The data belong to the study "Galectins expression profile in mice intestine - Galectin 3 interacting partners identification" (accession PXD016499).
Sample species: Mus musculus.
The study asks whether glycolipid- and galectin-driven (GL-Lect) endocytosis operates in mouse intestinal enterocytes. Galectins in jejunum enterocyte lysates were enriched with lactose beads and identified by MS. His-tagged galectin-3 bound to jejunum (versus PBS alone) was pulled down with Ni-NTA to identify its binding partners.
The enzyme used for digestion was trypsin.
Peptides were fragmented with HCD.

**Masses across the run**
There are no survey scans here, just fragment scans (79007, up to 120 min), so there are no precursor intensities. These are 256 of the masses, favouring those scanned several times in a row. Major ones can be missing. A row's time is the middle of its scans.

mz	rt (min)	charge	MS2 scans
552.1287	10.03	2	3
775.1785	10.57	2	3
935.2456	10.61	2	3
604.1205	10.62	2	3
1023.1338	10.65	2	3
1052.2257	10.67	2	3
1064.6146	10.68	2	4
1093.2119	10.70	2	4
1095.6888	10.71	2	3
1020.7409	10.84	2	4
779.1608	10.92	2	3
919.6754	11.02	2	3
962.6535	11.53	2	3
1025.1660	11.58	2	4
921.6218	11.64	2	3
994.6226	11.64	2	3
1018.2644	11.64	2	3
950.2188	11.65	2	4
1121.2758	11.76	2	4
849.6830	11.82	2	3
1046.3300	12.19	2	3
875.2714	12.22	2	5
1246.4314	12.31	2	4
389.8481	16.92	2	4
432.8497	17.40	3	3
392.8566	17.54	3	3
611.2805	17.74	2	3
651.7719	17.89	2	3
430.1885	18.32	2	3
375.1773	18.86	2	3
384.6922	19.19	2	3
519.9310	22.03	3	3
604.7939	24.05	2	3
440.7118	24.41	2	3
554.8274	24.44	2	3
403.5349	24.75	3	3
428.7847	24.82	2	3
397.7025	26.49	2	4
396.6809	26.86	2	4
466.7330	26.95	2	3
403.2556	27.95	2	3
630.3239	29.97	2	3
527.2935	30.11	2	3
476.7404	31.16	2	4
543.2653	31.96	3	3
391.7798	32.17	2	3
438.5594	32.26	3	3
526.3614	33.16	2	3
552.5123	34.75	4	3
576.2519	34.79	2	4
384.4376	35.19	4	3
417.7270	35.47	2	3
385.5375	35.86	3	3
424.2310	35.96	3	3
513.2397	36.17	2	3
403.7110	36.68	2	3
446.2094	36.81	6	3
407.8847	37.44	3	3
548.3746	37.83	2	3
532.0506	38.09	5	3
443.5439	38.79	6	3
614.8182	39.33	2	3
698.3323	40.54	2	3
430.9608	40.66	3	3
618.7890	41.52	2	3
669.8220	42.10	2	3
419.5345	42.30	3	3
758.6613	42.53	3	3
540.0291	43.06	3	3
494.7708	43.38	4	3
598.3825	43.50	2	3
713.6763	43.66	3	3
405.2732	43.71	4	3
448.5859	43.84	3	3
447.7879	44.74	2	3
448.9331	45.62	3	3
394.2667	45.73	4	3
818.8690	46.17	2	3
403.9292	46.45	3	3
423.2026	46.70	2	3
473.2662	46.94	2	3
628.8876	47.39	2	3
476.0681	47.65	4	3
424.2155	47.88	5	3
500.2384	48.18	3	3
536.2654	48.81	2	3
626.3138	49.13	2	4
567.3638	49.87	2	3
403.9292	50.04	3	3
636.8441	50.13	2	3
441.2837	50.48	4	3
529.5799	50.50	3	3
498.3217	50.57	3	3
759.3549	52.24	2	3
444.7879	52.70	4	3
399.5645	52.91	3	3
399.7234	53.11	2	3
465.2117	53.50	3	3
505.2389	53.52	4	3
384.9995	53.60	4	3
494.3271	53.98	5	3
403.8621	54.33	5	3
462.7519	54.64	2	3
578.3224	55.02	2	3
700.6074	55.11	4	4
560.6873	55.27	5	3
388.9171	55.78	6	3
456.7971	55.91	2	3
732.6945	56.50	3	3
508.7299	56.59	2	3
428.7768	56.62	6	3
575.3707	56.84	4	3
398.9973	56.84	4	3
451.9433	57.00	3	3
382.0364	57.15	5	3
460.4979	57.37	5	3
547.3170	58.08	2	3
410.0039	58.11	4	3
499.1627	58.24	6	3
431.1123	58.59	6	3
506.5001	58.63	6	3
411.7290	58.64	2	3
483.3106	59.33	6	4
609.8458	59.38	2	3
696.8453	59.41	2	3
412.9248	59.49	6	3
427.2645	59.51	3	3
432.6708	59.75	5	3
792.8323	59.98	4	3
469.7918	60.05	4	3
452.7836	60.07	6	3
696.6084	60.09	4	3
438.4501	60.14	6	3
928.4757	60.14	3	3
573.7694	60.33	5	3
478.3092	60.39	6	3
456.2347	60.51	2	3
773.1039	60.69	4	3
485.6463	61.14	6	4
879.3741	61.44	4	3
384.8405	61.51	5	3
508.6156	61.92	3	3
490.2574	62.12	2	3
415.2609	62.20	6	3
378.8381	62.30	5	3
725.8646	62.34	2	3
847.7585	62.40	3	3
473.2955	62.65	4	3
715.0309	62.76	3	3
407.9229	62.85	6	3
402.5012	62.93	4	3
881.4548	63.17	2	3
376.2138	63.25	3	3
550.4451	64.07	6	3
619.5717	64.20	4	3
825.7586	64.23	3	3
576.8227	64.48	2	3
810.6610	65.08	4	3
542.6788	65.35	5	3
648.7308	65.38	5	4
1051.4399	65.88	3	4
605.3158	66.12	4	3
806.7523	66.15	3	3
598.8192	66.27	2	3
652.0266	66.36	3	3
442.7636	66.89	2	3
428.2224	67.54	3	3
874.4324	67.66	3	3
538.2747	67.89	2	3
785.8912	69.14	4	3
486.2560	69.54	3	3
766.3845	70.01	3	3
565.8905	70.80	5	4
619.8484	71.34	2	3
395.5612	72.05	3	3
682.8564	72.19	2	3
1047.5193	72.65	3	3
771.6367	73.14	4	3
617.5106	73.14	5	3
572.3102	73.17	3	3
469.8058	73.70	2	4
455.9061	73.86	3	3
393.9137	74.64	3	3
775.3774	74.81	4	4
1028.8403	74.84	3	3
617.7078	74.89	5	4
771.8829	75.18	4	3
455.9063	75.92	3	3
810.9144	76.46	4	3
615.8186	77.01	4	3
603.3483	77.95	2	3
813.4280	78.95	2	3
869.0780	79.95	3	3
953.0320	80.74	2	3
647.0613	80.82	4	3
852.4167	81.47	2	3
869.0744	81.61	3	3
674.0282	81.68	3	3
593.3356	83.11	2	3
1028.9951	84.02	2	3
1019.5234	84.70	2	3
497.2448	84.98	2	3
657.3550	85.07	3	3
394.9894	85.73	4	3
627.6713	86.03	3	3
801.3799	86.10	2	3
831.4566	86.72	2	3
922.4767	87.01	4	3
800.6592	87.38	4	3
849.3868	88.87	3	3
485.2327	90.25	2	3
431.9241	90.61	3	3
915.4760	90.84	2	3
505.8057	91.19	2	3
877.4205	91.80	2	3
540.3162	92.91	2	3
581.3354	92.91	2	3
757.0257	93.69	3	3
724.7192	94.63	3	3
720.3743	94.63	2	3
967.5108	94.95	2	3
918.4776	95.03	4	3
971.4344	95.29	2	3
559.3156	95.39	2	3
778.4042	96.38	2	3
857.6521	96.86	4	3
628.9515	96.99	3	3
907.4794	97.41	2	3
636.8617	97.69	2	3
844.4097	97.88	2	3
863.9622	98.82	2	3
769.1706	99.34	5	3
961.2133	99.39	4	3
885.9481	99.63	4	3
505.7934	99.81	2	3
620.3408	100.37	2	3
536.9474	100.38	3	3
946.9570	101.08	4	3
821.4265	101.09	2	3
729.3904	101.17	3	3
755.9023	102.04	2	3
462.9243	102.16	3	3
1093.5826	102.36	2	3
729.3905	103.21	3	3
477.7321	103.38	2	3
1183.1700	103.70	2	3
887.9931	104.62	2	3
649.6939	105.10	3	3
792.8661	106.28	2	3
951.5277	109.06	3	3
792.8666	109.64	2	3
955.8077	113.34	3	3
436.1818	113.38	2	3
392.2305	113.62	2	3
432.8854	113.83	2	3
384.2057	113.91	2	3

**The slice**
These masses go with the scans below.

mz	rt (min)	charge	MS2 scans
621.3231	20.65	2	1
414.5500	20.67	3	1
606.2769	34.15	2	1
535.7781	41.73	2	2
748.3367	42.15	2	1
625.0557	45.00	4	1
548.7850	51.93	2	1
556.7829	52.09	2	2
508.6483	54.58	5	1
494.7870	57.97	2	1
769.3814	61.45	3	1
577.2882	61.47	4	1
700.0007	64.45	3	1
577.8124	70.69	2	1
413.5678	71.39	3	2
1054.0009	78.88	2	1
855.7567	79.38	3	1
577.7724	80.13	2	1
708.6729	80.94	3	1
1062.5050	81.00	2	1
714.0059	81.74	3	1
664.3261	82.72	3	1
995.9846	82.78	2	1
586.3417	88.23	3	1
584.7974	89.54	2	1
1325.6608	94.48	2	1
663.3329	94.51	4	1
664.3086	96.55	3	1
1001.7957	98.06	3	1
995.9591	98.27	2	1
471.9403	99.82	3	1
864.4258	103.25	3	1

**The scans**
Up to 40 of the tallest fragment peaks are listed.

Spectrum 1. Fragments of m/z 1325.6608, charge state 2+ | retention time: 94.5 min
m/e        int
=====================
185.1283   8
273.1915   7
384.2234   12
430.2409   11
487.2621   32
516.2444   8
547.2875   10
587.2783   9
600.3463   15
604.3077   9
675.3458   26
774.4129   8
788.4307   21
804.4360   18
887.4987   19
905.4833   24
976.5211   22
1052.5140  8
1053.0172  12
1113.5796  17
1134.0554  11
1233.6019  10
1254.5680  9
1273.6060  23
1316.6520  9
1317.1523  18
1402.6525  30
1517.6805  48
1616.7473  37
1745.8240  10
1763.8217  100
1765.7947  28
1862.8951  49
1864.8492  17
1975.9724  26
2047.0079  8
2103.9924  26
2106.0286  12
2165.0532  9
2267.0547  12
Potential peptides: {"LAAQYGALVFVDEC(cam)HATGFLGPTGR": "confident"}
Ion assignments: {"430.2409": "y4", "487.2621": "y5", "600.3463": "y6", "804.4360": "y8", "905.4833": "y9", "976.5211": "y10", "1113.5796": "y11", "1273.6060": "y12", "1402.6525": "y13", "1517.6805": "y14", "1616.7473": "y15", "1763.8217": "y16", "1862.8951": "y17", "1975.9724": "y18", "2047.0079": "y19", "1052.5140": "y20++", "1134.0554": "y21++", "1233.6019": "y23++", "185.1283": "b2", "384.2234": "b4", "547.2875": "b5", "604.3077": "b6", "675.3458": "b7", "788.4307": "b8", "887.4987": "b9", "1745.8240": "b16", "587.2783": "b6-NH3", "1316.6520": "p-H2O++", "1317.1523": "p-NH3++", "1053.0172": "y20++ isotope"}

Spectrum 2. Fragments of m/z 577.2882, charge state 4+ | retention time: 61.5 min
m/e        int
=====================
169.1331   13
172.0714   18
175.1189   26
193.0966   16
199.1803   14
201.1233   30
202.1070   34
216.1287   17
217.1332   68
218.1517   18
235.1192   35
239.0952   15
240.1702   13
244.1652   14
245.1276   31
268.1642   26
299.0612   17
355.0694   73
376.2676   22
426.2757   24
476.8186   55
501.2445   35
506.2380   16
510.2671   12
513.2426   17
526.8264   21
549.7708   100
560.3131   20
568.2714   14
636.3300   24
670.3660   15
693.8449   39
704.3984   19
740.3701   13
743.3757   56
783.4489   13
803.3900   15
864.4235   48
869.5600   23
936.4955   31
Potential peptides: {"GNTPVQVHFLDPHC(cam)SASLAGAK": "probable"}
Ion assignments: {"218.1517": "y2", "704.3984": "y8", "864.4235": "y9", "501.2445": "y10++", "549.7708": "y11++", "172.0714": "b2", "201.1233": "y2-NH3", "513.2426": "int(HFLD)"}

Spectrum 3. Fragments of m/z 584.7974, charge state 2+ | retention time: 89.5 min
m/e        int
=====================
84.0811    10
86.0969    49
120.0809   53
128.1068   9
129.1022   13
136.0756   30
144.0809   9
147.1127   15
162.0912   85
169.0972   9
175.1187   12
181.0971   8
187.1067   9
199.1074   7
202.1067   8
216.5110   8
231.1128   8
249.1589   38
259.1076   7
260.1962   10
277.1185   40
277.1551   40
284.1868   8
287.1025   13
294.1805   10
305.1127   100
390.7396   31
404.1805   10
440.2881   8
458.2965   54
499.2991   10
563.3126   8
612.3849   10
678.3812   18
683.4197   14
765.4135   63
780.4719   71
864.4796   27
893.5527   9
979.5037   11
Potential peptides: {"(ac)-FDVSGYPTIK": "possible", "(ac)-FDVSGYPTLK": "possible"}
Ion assignments (first sequence): {"147.1127": "y1", "260.1962": "y2", "458.2965": "y4", "678.3812": "y6", "765.4135": "y7", "864.4796": "y8", "979.5037": "y9", "305.1127": "b2", "404.1805": "b3", "129.1022": "y1-H2O", "440.2881": "y4-H2O", "287.1025": "b2-H2O", "162.0912": "a1", "277.1185": "a2", "169.0972": "int(VS-H2O)", "181.0971": "int(PT-H2O)", "187.1067": "int(VS)", "199.1074": "int(PT)", "84.0811": "immonium K-NH3", "86.0969": "immonium L/I", "120.0809": "immonium F", "136.0756": "immonium Y"}

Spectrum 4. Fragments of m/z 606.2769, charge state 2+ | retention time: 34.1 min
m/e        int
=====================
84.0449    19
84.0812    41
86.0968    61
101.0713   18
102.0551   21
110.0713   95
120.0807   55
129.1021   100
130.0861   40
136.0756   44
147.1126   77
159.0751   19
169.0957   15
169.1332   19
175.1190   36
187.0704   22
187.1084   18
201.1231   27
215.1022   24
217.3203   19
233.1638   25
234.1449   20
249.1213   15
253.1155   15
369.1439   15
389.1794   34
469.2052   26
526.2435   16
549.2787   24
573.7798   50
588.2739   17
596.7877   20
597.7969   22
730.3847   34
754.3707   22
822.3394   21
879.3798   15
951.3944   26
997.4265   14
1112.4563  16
Potential peptides: {"VDNEDIYESK": "confident"}
Ion assignments: {"147.1126": "y1", "234.1449": "y2", "526.2435": "y4", "754.3707": "y6", "1112.4563": "y9", "215.1022": "b2", "129.1021": "y1-H2O", "130.0861": "y1-NH3", "187.1084": "a2", "84.0449": "immonium E-H2O", "84.0812": "immonium K-NH3", "86.0968": "immonium L/I", "102.0551": "immonium E", "136.0756": "immonium Y"}

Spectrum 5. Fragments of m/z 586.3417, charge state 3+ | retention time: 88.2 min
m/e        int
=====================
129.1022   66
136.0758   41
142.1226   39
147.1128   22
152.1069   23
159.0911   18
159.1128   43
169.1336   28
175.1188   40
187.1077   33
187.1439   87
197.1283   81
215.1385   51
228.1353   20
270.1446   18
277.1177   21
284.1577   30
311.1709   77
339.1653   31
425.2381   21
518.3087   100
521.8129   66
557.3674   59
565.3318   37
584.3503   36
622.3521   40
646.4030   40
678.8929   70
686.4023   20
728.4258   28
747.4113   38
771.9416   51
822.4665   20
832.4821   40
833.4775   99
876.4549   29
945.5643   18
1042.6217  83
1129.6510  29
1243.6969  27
Potential peptides: {"LTSVLNSPLWKPVFR": "confident"}
Ion assignments: {"175.1188": "y1", "518.3087": "y4", "646.4030": "y5", "832.4821": "y6", "945.5643": "y7", "1042.6217": "y8", "521.8129": "y8++", "1129.6510": "y9", "565.3318": "y9++", "1243.6969": "y10", "622.3521": "y10++", "678.8929": "y11++", "728.4258": "y12++", "771.9416": "y13++", "822.4665": "y14++", "215.1385": "b2", "197.1283": "b2-H2O", "284.1577": "b3-H2O", "187.1439": "a2", "159.1128": "int(SV-CO)", "187.1077": "int(SV)", "228.1353": "int(LN)", "159.0911": "immonium W"}

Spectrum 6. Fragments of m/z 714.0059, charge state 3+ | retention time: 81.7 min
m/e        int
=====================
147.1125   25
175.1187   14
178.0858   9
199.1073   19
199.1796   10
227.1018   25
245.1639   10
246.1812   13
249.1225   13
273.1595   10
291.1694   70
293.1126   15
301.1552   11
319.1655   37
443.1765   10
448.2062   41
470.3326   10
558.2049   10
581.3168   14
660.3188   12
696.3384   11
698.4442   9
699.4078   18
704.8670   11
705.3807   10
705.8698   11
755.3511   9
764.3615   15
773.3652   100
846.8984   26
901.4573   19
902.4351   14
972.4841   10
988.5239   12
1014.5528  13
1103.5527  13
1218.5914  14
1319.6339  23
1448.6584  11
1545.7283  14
Potential peptides: {"(ac)-IYEFPETDDEEENKLVK": "probable"}
Ion assignments: {"147.1125": "y1", "246.1812": "y2", "988.5239": "y8", "1103.5527": "y9", "1218.5914": "y10", "1319.6339": "y11", "660.3188": "y11++", "1448.6584": "y12", "1545.7283": "y13", "773.3652": "y13++", "846.8984": "y14++", "319.1655": "b2", "448.2062": "b3", "470.3326": "y4-NH3", "764.3615": "y13-H2O++", "301.1552": "b2-H2O", "291.1694": "a2", "199.1073": "int(PE-CO)", "227.1018": "int(PE)", "293.1126": "int(YE)", "443.1765": "int(PETD)", "558.2049": "int(PETDD)"}

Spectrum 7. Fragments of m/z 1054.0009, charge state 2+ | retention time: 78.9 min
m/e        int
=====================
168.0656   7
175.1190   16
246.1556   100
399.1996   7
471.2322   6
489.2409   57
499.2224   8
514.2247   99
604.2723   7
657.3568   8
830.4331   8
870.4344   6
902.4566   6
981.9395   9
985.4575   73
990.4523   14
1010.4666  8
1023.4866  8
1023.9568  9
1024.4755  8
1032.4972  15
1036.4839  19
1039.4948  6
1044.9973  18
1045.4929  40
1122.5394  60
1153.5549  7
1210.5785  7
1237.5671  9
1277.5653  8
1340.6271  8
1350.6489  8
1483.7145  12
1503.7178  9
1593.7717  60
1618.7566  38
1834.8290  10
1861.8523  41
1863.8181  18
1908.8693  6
Potential peptides: {"(ac)-RAEDGSVIDYELIDQDAR": "probable"}
Ion assignments: {"175.1190": "y1", "246.1556": "y2", "489.2409": "y4", "604.2723": "y5", "830.4331": "y7", "1122.5394": "y9", "1237.5671": "y10", "1350.6489": "y11", "1593.7717": "y14", "1908.8693": "y17", "399.1996": "b3", "514.2247": "b4", "870.4344": "b8", "985.4575": "b9", "1277.5653": "b11", "1503.7178": "b13", "1618.7566": "b14", "1861.8523": "b16", "471.2322": "y4-H2O", "1044.9973": "p-H2O++", "1045.4929": "p-NH3++"}

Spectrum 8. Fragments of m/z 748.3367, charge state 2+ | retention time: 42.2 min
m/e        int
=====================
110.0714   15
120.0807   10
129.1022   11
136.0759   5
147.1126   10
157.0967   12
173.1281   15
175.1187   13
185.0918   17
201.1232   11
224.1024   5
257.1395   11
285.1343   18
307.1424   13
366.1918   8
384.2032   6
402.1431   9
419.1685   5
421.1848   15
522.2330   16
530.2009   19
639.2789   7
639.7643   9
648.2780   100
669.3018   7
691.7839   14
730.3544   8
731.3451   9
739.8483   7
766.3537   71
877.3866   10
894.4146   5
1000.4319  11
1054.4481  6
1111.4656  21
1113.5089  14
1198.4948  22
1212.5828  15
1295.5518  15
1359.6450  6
Potential peptides: {"ISPSGC(cam)QPFTNC(cam)K": "confident"}
Ion assignments: {"147.1126": "y1", "307.1424": "y2", "421.1848": "y3", "522.2330": "y4", "669.3018": "y5", "766.3537": "y6", "894.4146": "y7", "1054.4481": "y8", "1111.4656": "y9", "1198.4948": "y10", "1295.5518": "y11", "648.2780": "y11++", "201.1232": "b2", "129.1022": "y1-H2O", "877.3866": "y7-NH3", "639.2789": "y11-H2O++", "639.7643": "y11-NH3++", "173.1281": "a2", "157.0967": "int(SP-CO)", "185.0918": "int(SP)", "402.1431": "int(PSGC(cam))", "530.2009": "int(PSGC(cam)Q)", "120.0807": "immonium F"}

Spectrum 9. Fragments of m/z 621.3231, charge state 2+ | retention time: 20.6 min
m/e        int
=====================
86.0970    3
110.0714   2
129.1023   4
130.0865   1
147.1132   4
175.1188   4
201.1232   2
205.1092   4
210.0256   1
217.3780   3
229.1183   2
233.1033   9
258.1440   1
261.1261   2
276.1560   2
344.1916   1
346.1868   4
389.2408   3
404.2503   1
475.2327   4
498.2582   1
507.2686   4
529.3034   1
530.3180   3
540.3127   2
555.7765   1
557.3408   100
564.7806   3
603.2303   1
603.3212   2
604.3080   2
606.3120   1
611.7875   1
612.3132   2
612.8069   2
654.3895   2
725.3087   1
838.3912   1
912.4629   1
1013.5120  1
Potential peptides: {"LDTEEHLKEK": "confident"}
Ion assignments: {"147.1132": "y1", "276.1560": "y2", "404.2503": "y3", "654.3895": "y5", "912.4629": "y7", "1013.5120": "y8", "507.2686": "y8++", "564.7806": "y9++", "229.1183": "b2", "725.3087": "b6", "838.3912": "b7", "129.1023": "y1-H2O", "130.0865": "y1-NH3", "258.1440": "y2-H2O", "498.2582": "y8-H2O++", "555.7765": "y9-H2O++", "475.2327": "b8-NH3++", "201.1232": "a2", "612.3132": "p-H2O++", "612.8069": "p-NH3++", "86.0970": "immonium L/I", "110.0714": "immonium H"}

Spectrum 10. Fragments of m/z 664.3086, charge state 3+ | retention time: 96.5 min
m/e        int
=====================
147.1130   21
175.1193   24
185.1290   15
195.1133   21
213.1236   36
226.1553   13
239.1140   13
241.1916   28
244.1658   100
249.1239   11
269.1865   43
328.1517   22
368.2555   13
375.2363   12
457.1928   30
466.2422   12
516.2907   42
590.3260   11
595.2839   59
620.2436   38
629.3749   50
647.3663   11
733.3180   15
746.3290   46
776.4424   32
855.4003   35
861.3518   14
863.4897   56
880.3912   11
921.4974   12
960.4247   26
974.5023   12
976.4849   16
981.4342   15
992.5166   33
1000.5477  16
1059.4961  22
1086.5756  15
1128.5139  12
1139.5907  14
Potential peptides: {"(ac)-IGDEYFTFITDC(cam)KDPK": "possible"}
Ion assignments: {"147.1130": "y1", "244.1658": "y2", "976.4849": "y8", "213.1236": "b2", "328.1517": "b3", "457.1928": "b4", "226.1553": "y2-H2O", "195.1133": "b2-H2O", "185.1290": "a2"}

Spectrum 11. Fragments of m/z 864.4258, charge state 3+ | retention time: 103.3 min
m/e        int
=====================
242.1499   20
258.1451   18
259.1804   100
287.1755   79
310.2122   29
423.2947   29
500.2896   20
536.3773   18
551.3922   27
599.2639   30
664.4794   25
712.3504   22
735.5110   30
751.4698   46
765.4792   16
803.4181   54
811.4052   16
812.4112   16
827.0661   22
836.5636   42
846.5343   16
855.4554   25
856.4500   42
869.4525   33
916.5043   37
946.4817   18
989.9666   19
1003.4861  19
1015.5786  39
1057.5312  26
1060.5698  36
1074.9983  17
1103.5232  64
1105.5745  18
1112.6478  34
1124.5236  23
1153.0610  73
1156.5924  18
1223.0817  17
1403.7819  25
Potential peptides: {"(+26)-IFVGGIKEDTEEYNLRDYFEK": "unlikely"}
Ion assignments: {"989.9666": "y15++", "1074.9983": "y17++", "1103.5232": "y18++", "1153.0610": "y19++", "287.1755": "b2", "500.2896": "b5", "811.4052": "b14++", "1003.4861": "b17++", "1223.0817": "b20++", "258.1451": "y2-H2O", "259.1804": "a2"}

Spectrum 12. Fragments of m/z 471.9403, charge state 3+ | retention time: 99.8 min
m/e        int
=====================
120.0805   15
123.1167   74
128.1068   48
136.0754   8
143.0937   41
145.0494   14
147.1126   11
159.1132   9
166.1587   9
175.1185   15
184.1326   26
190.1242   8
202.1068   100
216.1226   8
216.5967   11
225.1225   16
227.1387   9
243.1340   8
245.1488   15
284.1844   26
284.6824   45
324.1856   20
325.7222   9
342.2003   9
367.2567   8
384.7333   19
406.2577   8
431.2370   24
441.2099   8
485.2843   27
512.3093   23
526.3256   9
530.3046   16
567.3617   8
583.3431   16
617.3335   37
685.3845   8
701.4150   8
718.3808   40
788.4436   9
Potential peptides: {"(ac)-LSVLGAITSVQQR": "probable"}
Ion assignments: {"175.1185": "y1", "431.2370": "y3", "216.1226": "y3++", "530.3046": "y4", "617.3335": "y5", "718.3808": "y6", "243.1340": "b2", "342.2003": "b3", "512.3093": "b5", "583.3431": "b6", "225.1225": "b2-H2O", "324.1856": "b3-H2O", "128.1068": "a1"}

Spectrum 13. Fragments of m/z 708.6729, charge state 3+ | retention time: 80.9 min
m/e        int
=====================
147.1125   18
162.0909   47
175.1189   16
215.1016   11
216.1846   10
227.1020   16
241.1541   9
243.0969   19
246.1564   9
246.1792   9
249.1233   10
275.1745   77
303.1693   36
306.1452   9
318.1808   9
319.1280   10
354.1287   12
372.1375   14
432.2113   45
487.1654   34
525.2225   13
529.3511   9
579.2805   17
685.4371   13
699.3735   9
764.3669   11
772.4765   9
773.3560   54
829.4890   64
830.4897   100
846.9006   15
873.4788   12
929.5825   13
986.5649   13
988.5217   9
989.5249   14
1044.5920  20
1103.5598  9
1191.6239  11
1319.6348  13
Against scan 6, the neutral mass is about 16.00 Da lighter. Recurring here: that scan's y1, y2, y8, y9, y11, y13++ and y14++. Moved by the same mass: that scan's b2 to 303.1693, b3 to 432.2113.
Potential peptides: {"(+26)-IYEFPETDDEEENKLVK": "probable"}
Ion assignments: {"147.1125": "y1", "246.1792": "y2", "988.5217": "y8", "1103.5598": "y9", "1319.6348": "y11", "773.3560": "y13++", "846.9006": "y14++", "303.1693": "b2", "432.2113": "b3", "579.2805": "b4", "764.3669": "y13-H2O++", "275.1745": "a2"}

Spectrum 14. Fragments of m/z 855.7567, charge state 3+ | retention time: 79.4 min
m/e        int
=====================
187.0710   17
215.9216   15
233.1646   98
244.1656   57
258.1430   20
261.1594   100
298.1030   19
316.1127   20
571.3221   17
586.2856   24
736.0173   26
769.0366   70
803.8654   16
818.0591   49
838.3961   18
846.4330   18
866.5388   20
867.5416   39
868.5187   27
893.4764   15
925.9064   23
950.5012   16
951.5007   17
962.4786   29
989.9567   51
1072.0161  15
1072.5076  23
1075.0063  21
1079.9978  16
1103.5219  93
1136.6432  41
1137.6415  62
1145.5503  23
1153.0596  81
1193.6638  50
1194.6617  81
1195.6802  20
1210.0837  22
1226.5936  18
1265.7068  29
Potential peptides: {"IFVGGIKEDTEEYNLRDYFEK": "confident"}
Ion assignments: {"586.2856": "y4", "803.8654": "y12++", "925.9064": "y14++", "989.9567": "y15++", "1075.0063": "y17++", "1103.5219": "y18++", "736.0173": "y18+++", "1153.0596": "y19++", "769.0366": "y19+++", "1226.5936": "y20++", "818.0591": "y20+++", "261.1594": "b2", "1072.0161": "b18++", "1145.5503": "b19++", "1210.0837": "b20++", "258.1430": "y2-H2O", "233.1646": "a2"}

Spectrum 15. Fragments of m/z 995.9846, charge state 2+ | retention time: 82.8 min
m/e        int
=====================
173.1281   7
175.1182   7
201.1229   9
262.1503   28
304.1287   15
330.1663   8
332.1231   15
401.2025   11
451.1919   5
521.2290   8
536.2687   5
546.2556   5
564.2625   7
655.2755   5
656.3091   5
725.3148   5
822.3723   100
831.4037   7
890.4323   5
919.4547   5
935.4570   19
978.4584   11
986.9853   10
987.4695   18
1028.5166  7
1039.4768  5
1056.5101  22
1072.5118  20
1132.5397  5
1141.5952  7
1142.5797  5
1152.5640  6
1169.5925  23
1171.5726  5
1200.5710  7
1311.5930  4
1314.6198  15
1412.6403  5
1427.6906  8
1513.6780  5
Potential peptides: {"SLEAYLNQHLPGFGSDSR": "confident"}
Ion assignments: {"175.1182": "y1", "262.1503": "y2", "521.2290": "y5", "725.3148": "y7", "822.3723": "y8", "935.4570": "y9", "1072.5118": "y10", "1200.5710": "y11", "1314.6198": "y12", "1427.6906": "y13", "831.4037": "y15++", "201.1229": "b2", "330.1663": "b3", "401.2025": "b4", "564.2625": "b5", "919.4547": "b8", "1056.5101": "b9", "1169.5925": "b10", "546.2556": "b5-H2O", "1039.4768": "b9-NH3", "1152.5640": "b10-NH3", "173.1281": "a2", "536.2687": "a5", "1028.5166": "a9", "1141.5952": "a10", "986.9853": "p-H2O++", "987.4695": "p-NH3++"}

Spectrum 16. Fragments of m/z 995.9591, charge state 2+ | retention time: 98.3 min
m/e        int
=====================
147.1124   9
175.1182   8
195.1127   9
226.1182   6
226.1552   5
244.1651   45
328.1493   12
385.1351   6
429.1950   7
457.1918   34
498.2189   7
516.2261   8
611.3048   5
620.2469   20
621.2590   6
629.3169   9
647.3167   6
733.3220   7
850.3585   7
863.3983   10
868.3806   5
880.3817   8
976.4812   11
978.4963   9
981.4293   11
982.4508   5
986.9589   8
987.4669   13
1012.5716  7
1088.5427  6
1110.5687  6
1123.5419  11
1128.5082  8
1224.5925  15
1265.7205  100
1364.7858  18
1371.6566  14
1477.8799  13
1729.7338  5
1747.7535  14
Potential peptides: {"(ac)-IGDEYFTFITDC(cam)KDPK": "probable"}
Ion assignments: {"147.1124": "y1", "244.1651": "y2", "647.3167": "y5", "863.3983": "y7", "976.4812": "y8", "1123.5419": "y9", "1224.5925": "y10", "1371.6566": "y11", "328.1493": "b3", "457.1918": "b4", "1747.7535": "b14", "226.1552": "y2-H2O", "195.1127": "b2-H2O", "850.3585": "b7-H2O", "1729.7338": "b14-H2O", "429.1950": "a4", "986.9589": "p-H2O++", "987.4669": "p-H2O++ isotope"}

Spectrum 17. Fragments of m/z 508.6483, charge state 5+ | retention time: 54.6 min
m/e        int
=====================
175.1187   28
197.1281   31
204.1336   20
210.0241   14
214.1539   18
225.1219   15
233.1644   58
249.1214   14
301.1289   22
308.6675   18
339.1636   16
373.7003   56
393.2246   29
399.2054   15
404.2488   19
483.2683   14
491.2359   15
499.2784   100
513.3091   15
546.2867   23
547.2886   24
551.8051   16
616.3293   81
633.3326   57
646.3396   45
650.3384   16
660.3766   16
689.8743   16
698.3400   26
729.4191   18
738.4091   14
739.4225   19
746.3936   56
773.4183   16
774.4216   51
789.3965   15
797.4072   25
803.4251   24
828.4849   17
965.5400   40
Potential peptides: unknown

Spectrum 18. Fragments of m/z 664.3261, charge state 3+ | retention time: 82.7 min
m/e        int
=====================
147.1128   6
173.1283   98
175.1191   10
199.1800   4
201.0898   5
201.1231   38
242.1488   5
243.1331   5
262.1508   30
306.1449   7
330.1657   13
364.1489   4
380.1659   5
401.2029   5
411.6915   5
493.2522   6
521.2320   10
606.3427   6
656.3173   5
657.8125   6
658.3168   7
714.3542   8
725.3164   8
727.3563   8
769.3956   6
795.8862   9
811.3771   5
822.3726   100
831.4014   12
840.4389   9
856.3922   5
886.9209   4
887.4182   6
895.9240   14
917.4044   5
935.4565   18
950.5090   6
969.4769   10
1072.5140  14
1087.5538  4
The same neutral mass as scan 15, in a different charge state and at about the same time. The peaks in common include that scan's y1, y2, y5, y7, y8, y9, y10 and y15++.
Potential peptides: {"SLEAYLNQHLPGFGSDSR": "confident"}
Ion assignments: {"175.1191": "y1", "262.1508": "y2", "521.2320": "y5", "725.3164": "y7", "822.3726": "y8", "411.6915": "y8++", "935.4565": "y9", "1072.5140": "y10", "657.8125": "y12++", "714.3542": "y13++", "795.8862": "y14++", "831.4014": "y15++", "895.9240": "y16++", "201.1231": "b2", "330.1657": "b3", "401.2029": "b4", "886.9209": "y16-H2O++", "887.4182": "y16-NH3++", "727.3563": "b13-NH3++", "173.1283": "a2", "658.3168": "p-H2O+++", "243.1331": "int(LE)", "364.1489": "int(EAY)", "380.1659": "int(NQH)", "493.2522": "int(LNQH)"}

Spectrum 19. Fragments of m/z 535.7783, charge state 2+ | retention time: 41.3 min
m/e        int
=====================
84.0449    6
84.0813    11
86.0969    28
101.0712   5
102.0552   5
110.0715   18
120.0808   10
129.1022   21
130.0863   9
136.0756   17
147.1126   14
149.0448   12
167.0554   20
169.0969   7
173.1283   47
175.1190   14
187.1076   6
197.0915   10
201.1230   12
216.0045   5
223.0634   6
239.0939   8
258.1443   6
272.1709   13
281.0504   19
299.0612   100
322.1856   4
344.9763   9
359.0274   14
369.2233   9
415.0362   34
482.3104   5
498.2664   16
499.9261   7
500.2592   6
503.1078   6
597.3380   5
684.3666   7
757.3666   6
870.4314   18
Potential peptides: {"SIGESVPEPR": "confident"}
Ion assignments: {"175.1190": "y1", "272.1709": "y2", "498.2664": "y4", "597.3380": "y5", "684.3666": "y6", "870.4314": "y8", "201.1230": "b2", "258.1443": "b3", "173.1283": "a2", "84.0449": "immonium E-H2O", "86.0969": "immonium L/I", "102.0552": "immonium E"}

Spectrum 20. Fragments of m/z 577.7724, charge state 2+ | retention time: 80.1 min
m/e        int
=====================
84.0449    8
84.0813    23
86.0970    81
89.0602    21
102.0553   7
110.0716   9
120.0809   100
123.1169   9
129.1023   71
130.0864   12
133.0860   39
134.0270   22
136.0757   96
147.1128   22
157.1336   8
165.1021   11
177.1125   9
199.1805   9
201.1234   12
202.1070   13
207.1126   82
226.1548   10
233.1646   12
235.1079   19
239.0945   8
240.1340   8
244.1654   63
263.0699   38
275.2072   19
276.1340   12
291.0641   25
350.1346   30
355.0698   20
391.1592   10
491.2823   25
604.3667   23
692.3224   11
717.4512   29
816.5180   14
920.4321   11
Potential peptides: {"SFDIDAFDPK": "confident"}
Ion assignments: {"147.1128": "y1", "244.1654": "y2", "692.3224": "y6", "920.4321": "y8", "235.1079": "b2", "350.1346": "b3", "129.1023": "y1-H2O", "130.0864": "y1-NH3", "226.1548": "y2-H2O", "207.1126": "a2", "84.0813": "immonium K-NH3", "86.0970": "immonium L/I", "120.0809": "immonium F"}

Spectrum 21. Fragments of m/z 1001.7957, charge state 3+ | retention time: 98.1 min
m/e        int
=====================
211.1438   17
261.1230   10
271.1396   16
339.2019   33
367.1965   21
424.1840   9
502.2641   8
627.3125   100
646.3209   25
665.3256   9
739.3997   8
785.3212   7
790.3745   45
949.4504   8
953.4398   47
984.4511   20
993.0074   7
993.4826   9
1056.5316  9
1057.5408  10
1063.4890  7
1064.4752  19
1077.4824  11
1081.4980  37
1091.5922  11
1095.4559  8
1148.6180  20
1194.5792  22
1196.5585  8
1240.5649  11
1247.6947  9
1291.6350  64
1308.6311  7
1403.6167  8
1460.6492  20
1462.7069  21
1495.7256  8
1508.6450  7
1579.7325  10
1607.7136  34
Potential peptides: {"VGNIEYFGM(cam)GGYYGFPLQYYPYYGK": "unlikely", "VGNIE(cam)YFGMGGYYGFPLQYYPYYGK": "unlikely"}
Ion assignments (first sequence): {"367.1965": "y3", "627.3125": "y5", "790.3745": "y6", "953.4398": "y7", "1081.4980": "y8", "1194.5792": "y9", "1291.6350": "y10", "646.3209": "y10++", "1495.7256": "y12", "271.1396": "b3", "1508.6450": "b13", "1064.4752": "y8-NH3", "211.1438": "int(PL)", "261.1230": "int(YP)", "339.2019": "int(PLQ)", "424.1840": "int(YYP)", "502.2641": "int(PLQY)", "665.3256": "int(PLQYY)"}

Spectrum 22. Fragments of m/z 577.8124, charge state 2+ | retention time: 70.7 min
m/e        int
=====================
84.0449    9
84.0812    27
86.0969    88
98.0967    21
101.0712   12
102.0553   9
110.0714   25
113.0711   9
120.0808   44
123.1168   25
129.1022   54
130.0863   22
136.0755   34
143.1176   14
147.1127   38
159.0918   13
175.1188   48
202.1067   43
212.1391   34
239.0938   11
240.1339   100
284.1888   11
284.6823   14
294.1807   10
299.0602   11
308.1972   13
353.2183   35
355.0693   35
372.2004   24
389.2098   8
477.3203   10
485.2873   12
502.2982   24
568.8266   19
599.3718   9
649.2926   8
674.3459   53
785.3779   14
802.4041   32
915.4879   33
Potential peptides: {"(+26)-VNLQGDIVDR": "probable"}
Ion assignments: {"175.1188": "y1", "389.2098": "y3", "502.2982": "y4", "674.3459": "y6", "802.4041": "y7", "915.4879": "y8", "240.1339": "b2", "353.2183": "b3", "785.3779": "y7-NH3", "98.0967": "a1", "212.1391": "a2", "84.0449": "immonium Q-NH3", "86.0969": "immonium L/I", "101.0712": "immonium Q"}

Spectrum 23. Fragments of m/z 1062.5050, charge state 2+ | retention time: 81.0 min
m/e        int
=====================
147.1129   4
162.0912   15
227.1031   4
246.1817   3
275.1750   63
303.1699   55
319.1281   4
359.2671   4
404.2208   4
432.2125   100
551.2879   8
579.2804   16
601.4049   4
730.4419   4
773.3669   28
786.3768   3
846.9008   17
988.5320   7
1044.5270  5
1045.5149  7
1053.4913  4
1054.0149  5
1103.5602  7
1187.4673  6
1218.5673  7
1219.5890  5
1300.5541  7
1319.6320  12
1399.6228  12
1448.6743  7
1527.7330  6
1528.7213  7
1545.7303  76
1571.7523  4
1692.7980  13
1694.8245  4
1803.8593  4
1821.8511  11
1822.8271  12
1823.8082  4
Same neutral mass as scan 13, at another charge and at about the same time. Recurring here: scan 13's b4, y1, y2, y8, y9, y11, y13++ and y14++.
Potential peptides: {"(+26)-IYEFPETDDEEENKLVK": "probable"}
Ion assignments: {"147.1129": "y1", "246.1817": "y2", "359.2671": "y3", "601.4049": "y5", "730.4419": "y6", "988.5320": "y8", "1103.5602": "y9", "1319.6320": "y11", "1448.6743": "y12", "1545.7303": "y13", "773.3669": "y13++", "1692.7980": "y14", "846.9008": "y14++", "1821.8511": "y15", "303.1699": "b2", "432.2125": "b3", "579.2804": "b4", "275.1750": "a2", "404.2208": "a3", "551.2879": "a4", "1053.4913": "p-H2O++", "227.1031": "int(PE)"}

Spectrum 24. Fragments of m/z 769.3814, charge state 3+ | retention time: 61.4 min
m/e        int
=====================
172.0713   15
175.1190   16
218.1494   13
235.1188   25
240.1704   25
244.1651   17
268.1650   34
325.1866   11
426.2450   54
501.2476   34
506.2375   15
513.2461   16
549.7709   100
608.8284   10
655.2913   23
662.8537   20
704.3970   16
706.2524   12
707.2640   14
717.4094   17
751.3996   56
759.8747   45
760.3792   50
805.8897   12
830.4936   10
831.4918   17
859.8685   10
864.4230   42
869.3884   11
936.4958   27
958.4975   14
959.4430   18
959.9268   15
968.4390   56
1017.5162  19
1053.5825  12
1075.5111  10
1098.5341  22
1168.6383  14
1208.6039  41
Same neutral mass as scan 2, at another charge and at about the same time. Recurring here: that scan's b2, y2, y8, y9, y10++ and y11++.
Potential peptides: {"GNTPVQVHFLDPHC(cam)SASLAGAK": "probable"}
Ion assignments: {"218.1494": "y2", "704.3970": "y8", "864.4230": "y9", "501.2476": "y10++", "1098.5341": "y11", "549.7709": "y11++", "805.8897": "y15++", "1017.5162": "y19++", "172.0713": "b2", "1208.6039": "b11", "325.1866": "int(PVQ)", "513.2461": "int(HFLD)"}

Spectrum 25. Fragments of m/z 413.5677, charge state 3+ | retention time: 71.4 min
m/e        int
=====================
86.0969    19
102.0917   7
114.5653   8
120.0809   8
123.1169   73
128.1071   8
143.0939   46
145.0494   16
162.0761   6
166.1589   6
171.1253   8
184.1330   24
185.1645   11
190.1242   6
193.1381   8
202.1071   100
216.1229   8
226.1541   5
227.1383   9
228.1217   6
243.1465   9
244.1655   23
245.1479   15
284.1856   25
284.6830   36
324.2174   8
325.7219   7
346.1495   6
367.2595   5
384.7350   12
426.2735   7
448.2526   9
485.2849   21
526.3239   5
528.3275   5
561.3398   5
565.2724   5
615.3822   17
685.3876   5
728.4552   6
Potential peptides: {"(ac)-LQHGSILGFPK": "unlikely"}
Ion assignments: {"244.1655": "y2", "448.2526": "y4", "561.3398": "y5", "565.2724": "b5", "226.1541": "y2-H2O", "227.1383": "y2-NH3", "202.1071": "b3-H2O++", "128.1071": "a1", "86.0969": "immonium L/I", "120.0809": "immonium F"}

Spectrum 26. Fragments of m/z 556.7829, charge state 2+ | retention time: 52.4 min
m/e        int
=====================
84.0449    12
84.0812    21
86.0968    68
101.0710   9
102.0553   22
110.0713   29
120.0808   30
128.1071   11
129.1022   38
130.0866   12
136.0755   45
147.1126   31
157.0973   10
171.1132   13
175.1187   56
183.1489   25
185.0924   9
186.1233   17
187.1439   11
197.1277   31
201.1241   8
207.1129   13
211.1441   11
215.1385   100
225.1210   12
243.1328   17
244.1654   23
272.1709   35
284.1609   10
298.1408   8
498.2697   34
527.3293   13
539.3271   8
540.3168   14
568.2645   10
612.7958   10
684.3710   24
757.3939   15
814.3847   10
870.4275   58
Compared with scan 19, the neutral mass is about 42.01 Da heavier. The peaks in common include that scan's y1, y2, y4, y6 and y8. Moved by the same mass: scan 19's b2 to 243.1328.
Potential peptides: {"(ac)-SIGESVPEPR": "likely"}
Ion assignments: {"175.1187": "y1", "272.1709": "y2", "498.2697": "y4", "684.3710": "y6", "870.4275": "y8", "243.1328": "b2", "225.1210": "b2-H2O", "102.0553": "a1", "215.1385": "a2", "171.1132": "int(IG)", "197.1277": "int(VP)", "284.1609": "int(SVP)", "84.0449": "immonium E-H2O", "86.0968": "immonium L/I"}

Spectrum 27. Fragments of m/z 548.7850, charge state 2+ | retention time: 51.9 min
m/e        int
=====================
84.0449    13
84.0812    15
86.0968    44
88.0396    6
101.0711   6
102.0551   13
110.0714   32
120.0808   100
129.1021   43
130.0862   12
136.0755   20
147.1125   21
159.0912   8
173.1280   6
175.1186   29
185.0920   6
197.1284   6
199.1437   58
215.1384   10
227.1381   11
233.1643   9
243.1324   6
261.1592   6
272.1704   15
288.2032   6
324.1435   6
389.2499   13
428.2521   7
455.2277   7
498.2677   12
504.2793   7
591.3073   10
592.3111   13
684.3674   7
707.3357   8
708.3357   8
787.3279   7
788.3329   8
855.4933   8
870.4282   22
Against scan 19, this peptide measures about 26.01 Da heavier. Recurring here: scan 19's y1, y2, y4, y6 and y8. Moved by the same mass: that scan's b2 to 227.1381.
Potential peptides: {"(+26)-SIGESVPEPR": "likely"}
Ion assignments: {"175.1186": "y1", "272.1704": "y2", "498.2677": "y4", "684.3674": "y6", "870.4282": "y8", "227.1381": "b2", "199.1437": "a2", "84.0449": "immonium E-H2O", "86.0968": "immonium L/I", "102.0551": "immonium E"}

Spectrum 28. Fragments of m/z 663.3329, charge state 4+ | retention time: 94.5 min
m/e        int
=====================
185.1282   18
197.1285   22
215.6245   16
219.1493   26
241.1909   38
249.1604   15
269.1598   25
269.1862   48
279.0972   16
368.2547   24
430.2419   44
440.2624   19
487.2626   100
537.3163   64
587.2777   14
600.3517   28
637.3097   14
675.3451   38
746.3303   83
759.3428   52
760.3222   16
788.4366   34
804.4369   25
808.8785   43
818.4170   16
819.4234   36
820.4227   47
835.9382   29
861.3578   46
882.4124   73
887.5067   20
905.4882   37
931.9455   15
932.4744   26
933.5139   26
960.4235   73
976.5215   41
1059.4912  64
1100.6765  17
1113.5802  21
Same neutral mass as scan 1, at another charge and at about the same time. Shared peaks include that scan's b9, y4, y5, y6, y8, y9, y10 and y11.
Potential peptides: {"LAAQYGALVFVDEC(cam)HATGFLGPTGR": "confident"}
Ion assignments: {"430.2419": "y4", "215.6245": "y4++", "487.2626": "y5", "600.3517": "y6", "804.4369": "y8", "905.4882": "y9", "976.5215": "y10", "1113.5802": "y11", "637.3097": "y12++", "759.3428": "y14++", "808.8785": "y15++", "882.4124": "y16++", "931.9455": "y17++", "185.1282": "b2", "675.3451": "b7", "788.4366": "b8", "887.5067": "b9", "587.2777": "b6-NH3"}

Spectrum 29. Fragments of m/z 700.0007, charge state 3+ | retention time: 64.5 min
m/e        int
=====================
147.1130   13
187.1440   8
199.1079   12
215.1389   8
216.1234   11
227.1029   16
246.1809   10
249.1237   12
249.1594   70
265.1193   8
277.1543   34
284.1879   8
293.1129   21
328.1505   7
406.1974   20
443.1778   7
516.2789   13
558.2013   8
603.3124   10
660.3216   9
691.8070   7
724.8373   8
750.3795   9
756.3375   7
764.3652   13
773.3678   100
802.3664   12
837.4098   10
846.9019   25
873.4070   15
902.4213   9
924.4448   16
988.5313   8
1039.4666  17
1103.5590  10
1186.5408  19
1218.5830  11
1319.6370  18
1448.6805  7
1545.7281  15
Against scan 23, this peptide measures about 26.02 Da lighter. The peaks in common include that scan's y2, y8, y9, y11, y12, y13, y13++ and y14++. Shifted by that mass: that scan's b2 to 277.1543, b3 to 406.1974.
Potential peptides: {"IYEFPETDDEEENKLVK": "confident"}
Ion assignments: {"147.1130": "y1", "246.1809": "y2", "988.5313": "y8", "1103.5590": "y9", "1218.5830": "y10", "1319.6370": "y11", "660.3216": "y11++", "1448.6805": "y12", "724.8373": "y12++", "1545.7281": "y13", "773.3678": "y13++", "846.9019": "y14++", "277.1543": "b2", "406.1974": "b3", "764.3652": "y13-H2O++", "902.4213": "y15-H2O++", "249.1594": "a2", "199.1079": "int(PE-CO)", "227.1029": "int(PE)", "265.1193": "int(YE-CO)", "293.1129": "int(YE)", "328.1505": "int(PET)", "443.1778": "int(PETD)", "558.2013": "int(PETDD)"}
Probably co-isolated: LTFDSSFSPNTGK [z=2] - b2 215.1389, y5 516.2789, y6 603.3124, y7 750.3795, y8 837.4098, y9 924.4448, y10 1039.4666, y11 1186.5408

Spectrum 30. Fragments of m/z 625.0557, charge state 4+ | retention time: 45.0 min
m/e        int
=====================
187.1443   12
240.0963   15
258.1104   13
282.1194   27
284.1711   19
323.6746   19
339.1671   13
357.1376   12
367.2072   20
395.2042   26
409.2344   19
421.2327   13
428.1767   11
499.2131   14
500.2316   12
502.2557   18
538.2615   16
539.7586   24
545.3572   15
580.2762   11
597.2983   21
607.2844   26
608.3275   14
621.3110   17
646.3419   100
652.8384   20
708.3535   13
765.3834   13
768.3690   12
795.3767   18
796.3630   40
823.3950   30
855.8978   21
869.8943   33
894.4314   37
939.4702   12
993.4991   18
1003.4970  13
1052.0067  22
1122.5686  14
Potential peptides: {"LSGHPEFEAGNVHTDFIPQHHK": "confident"}
Ion assignments: {"284.1711": "y2", "421.2327": "y3", "646.3419": "y5", "323.6746": "y5++", "1122.5686": "y9", "765.3834": "y13++", "1052.0067": "y18++", "795.3767": "y21+++", "395.2042": "b4", "768.3690": "b7", "796.3630": "b15++", "869.8943": "b16++", "502.2557": "y8-H2O++", "367.2072": "a4", "240.0963": "int(EAG-H2O)", "258.1104": "int(EAG)", "282.1194": "int(SGH)"}

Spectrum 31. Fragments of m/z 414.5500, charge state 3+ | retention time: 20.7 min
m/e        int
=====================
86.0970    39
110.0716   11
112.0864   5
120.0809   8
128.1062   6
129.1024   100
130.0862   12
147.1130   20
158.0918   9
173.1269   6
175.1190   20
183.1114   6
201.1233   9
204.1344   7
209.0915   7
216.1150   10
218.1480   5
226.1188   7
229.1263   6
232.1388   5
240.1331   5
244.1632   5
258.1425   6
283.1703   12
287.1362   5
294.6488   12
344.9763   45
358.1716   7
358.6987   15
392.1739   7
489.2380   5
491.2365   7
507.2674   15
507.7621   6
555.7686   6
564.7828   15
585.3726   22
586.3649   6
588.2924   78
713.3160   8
Same neutral mass as scan 9, at another charge and at about the same time. Shared peaks include that scan's y1, y8++ and y9++.
Potential peptides: {"LDTEEHLKEK": "probable"}
Ion assignments: {"147.1130": "y1", "507.2674": "y8++", "564.7828": "y9++", "129.1024": "y1-H2O", "130.0862": "y1-NH3", "258.1425": "y2-H2O", "555.7686": "y9-H2O++", "201.1233": "a2", "86.0970": "immonium L/I", "110.0716": "immonium H"}

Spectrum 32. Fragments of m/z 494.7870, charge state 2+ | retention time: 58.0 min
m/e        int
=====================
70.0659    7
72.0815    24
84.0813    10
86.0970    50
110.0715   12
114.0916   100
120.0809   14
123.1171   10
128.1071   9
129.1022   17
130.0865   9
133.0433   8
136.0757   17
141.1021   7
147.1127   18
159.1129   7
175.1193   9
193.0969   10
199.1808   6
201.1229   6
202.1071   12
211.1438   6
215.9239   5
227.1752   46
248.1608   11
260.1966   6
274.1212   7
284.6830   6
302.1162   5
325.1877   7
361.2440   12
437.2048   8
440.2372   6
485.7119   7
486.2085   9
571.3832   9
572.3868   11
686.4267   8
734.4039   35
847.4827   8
Potential peptides: {"(ac)-VIGSTQTIK": "probable"}
Ion assignments: {"147.1127": "y1", "260.1966": "y2", "361.2440": "y3", "734.4039": "y7", "847.4827": "y8", "129.1022": "y1-H2O", "130.0865": "y1-NH3", "114.0916": "a1", "227.1752": "a2", "72.0815": "immonium V", "84.0813": "immonium K-NH3", "86.0970": "immonium L/I"}

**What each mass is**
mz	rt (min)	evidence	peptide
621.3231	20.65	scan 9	LDTEEHLKEK
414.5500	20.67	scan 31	LDTEEHLKEK
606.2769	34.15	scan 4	VDNEDIYESK
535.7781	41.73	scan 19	SIGESVPEPR
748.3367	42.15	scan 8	ISPSGC(cam)QPFTNC(cam)K
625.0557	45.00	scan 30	LSGHPEFEAGNVHTDFIPQHHK
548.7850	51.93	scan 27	(+26)-SIGESVPEPR (uncertain)
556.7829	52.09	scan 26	(ac)-SIGESVPEPR (uncertain)
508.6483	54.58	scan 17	unknown
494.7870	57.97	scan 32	(ac)-VIGSTQTIK
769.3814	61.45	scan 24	GNTPVQVHFLDPHC(cam)SASLAGAK
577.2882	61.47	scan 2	GNTPVQVHFLDPHC(cam)SASLAGAK
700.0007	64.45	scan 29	IYEFPETDDEEENKLVK
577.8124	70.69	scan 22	(+26)-VNLQGDIVDR
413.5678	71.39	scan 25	(ac)-LQHGSILGFPK (only a guess)
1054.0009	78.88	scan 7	(ac)-RAEDGSVIDYELIDQDAR
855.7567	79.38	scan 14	IFVGGIKEDTEEYNLRDYFEK
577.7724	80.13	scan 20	SFDIDAFDPK
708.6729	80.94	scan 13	(+26)-IYEFPETDDEEENKLVK
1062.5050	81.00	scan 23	(+26)-IYEFPETDDEEENKLVK
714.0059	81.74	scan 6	(ac)-IYEFPETDDEEENKLVK
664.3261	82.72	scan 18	SLEAYLNQHLPGFGSDSR
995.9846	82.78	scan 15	SLEAYLNQHLPGFGSDSR
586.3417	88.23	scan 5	LTSVLNSPLWKPVFR
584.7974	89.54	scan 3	(ac)-FDVSGYPTIK (I or L uncertain)
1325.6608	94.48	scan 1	LAAQYGALVFVDEC(cam)HATGFLGPTGR
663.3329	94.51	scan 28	LAAQYGALVFVDEC(cam)HATGFLGPTGR
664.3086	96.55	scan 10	(ac)-IGDEYFTFITDC(cam)KDPK (only a guess)
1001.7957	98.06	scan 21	VGNIEYFGM(cam)GGYYGFPLQYYPYYGK (only a guess)
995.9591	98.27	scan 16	(ac)-IGDEYFTFITDC(cam)KDPK
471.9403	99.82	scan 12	(ac)-LSVLGAITSVQQR
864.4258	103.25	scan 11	(+26)-IFVGGIKEDTEEYNLRDYFEK (only a guess)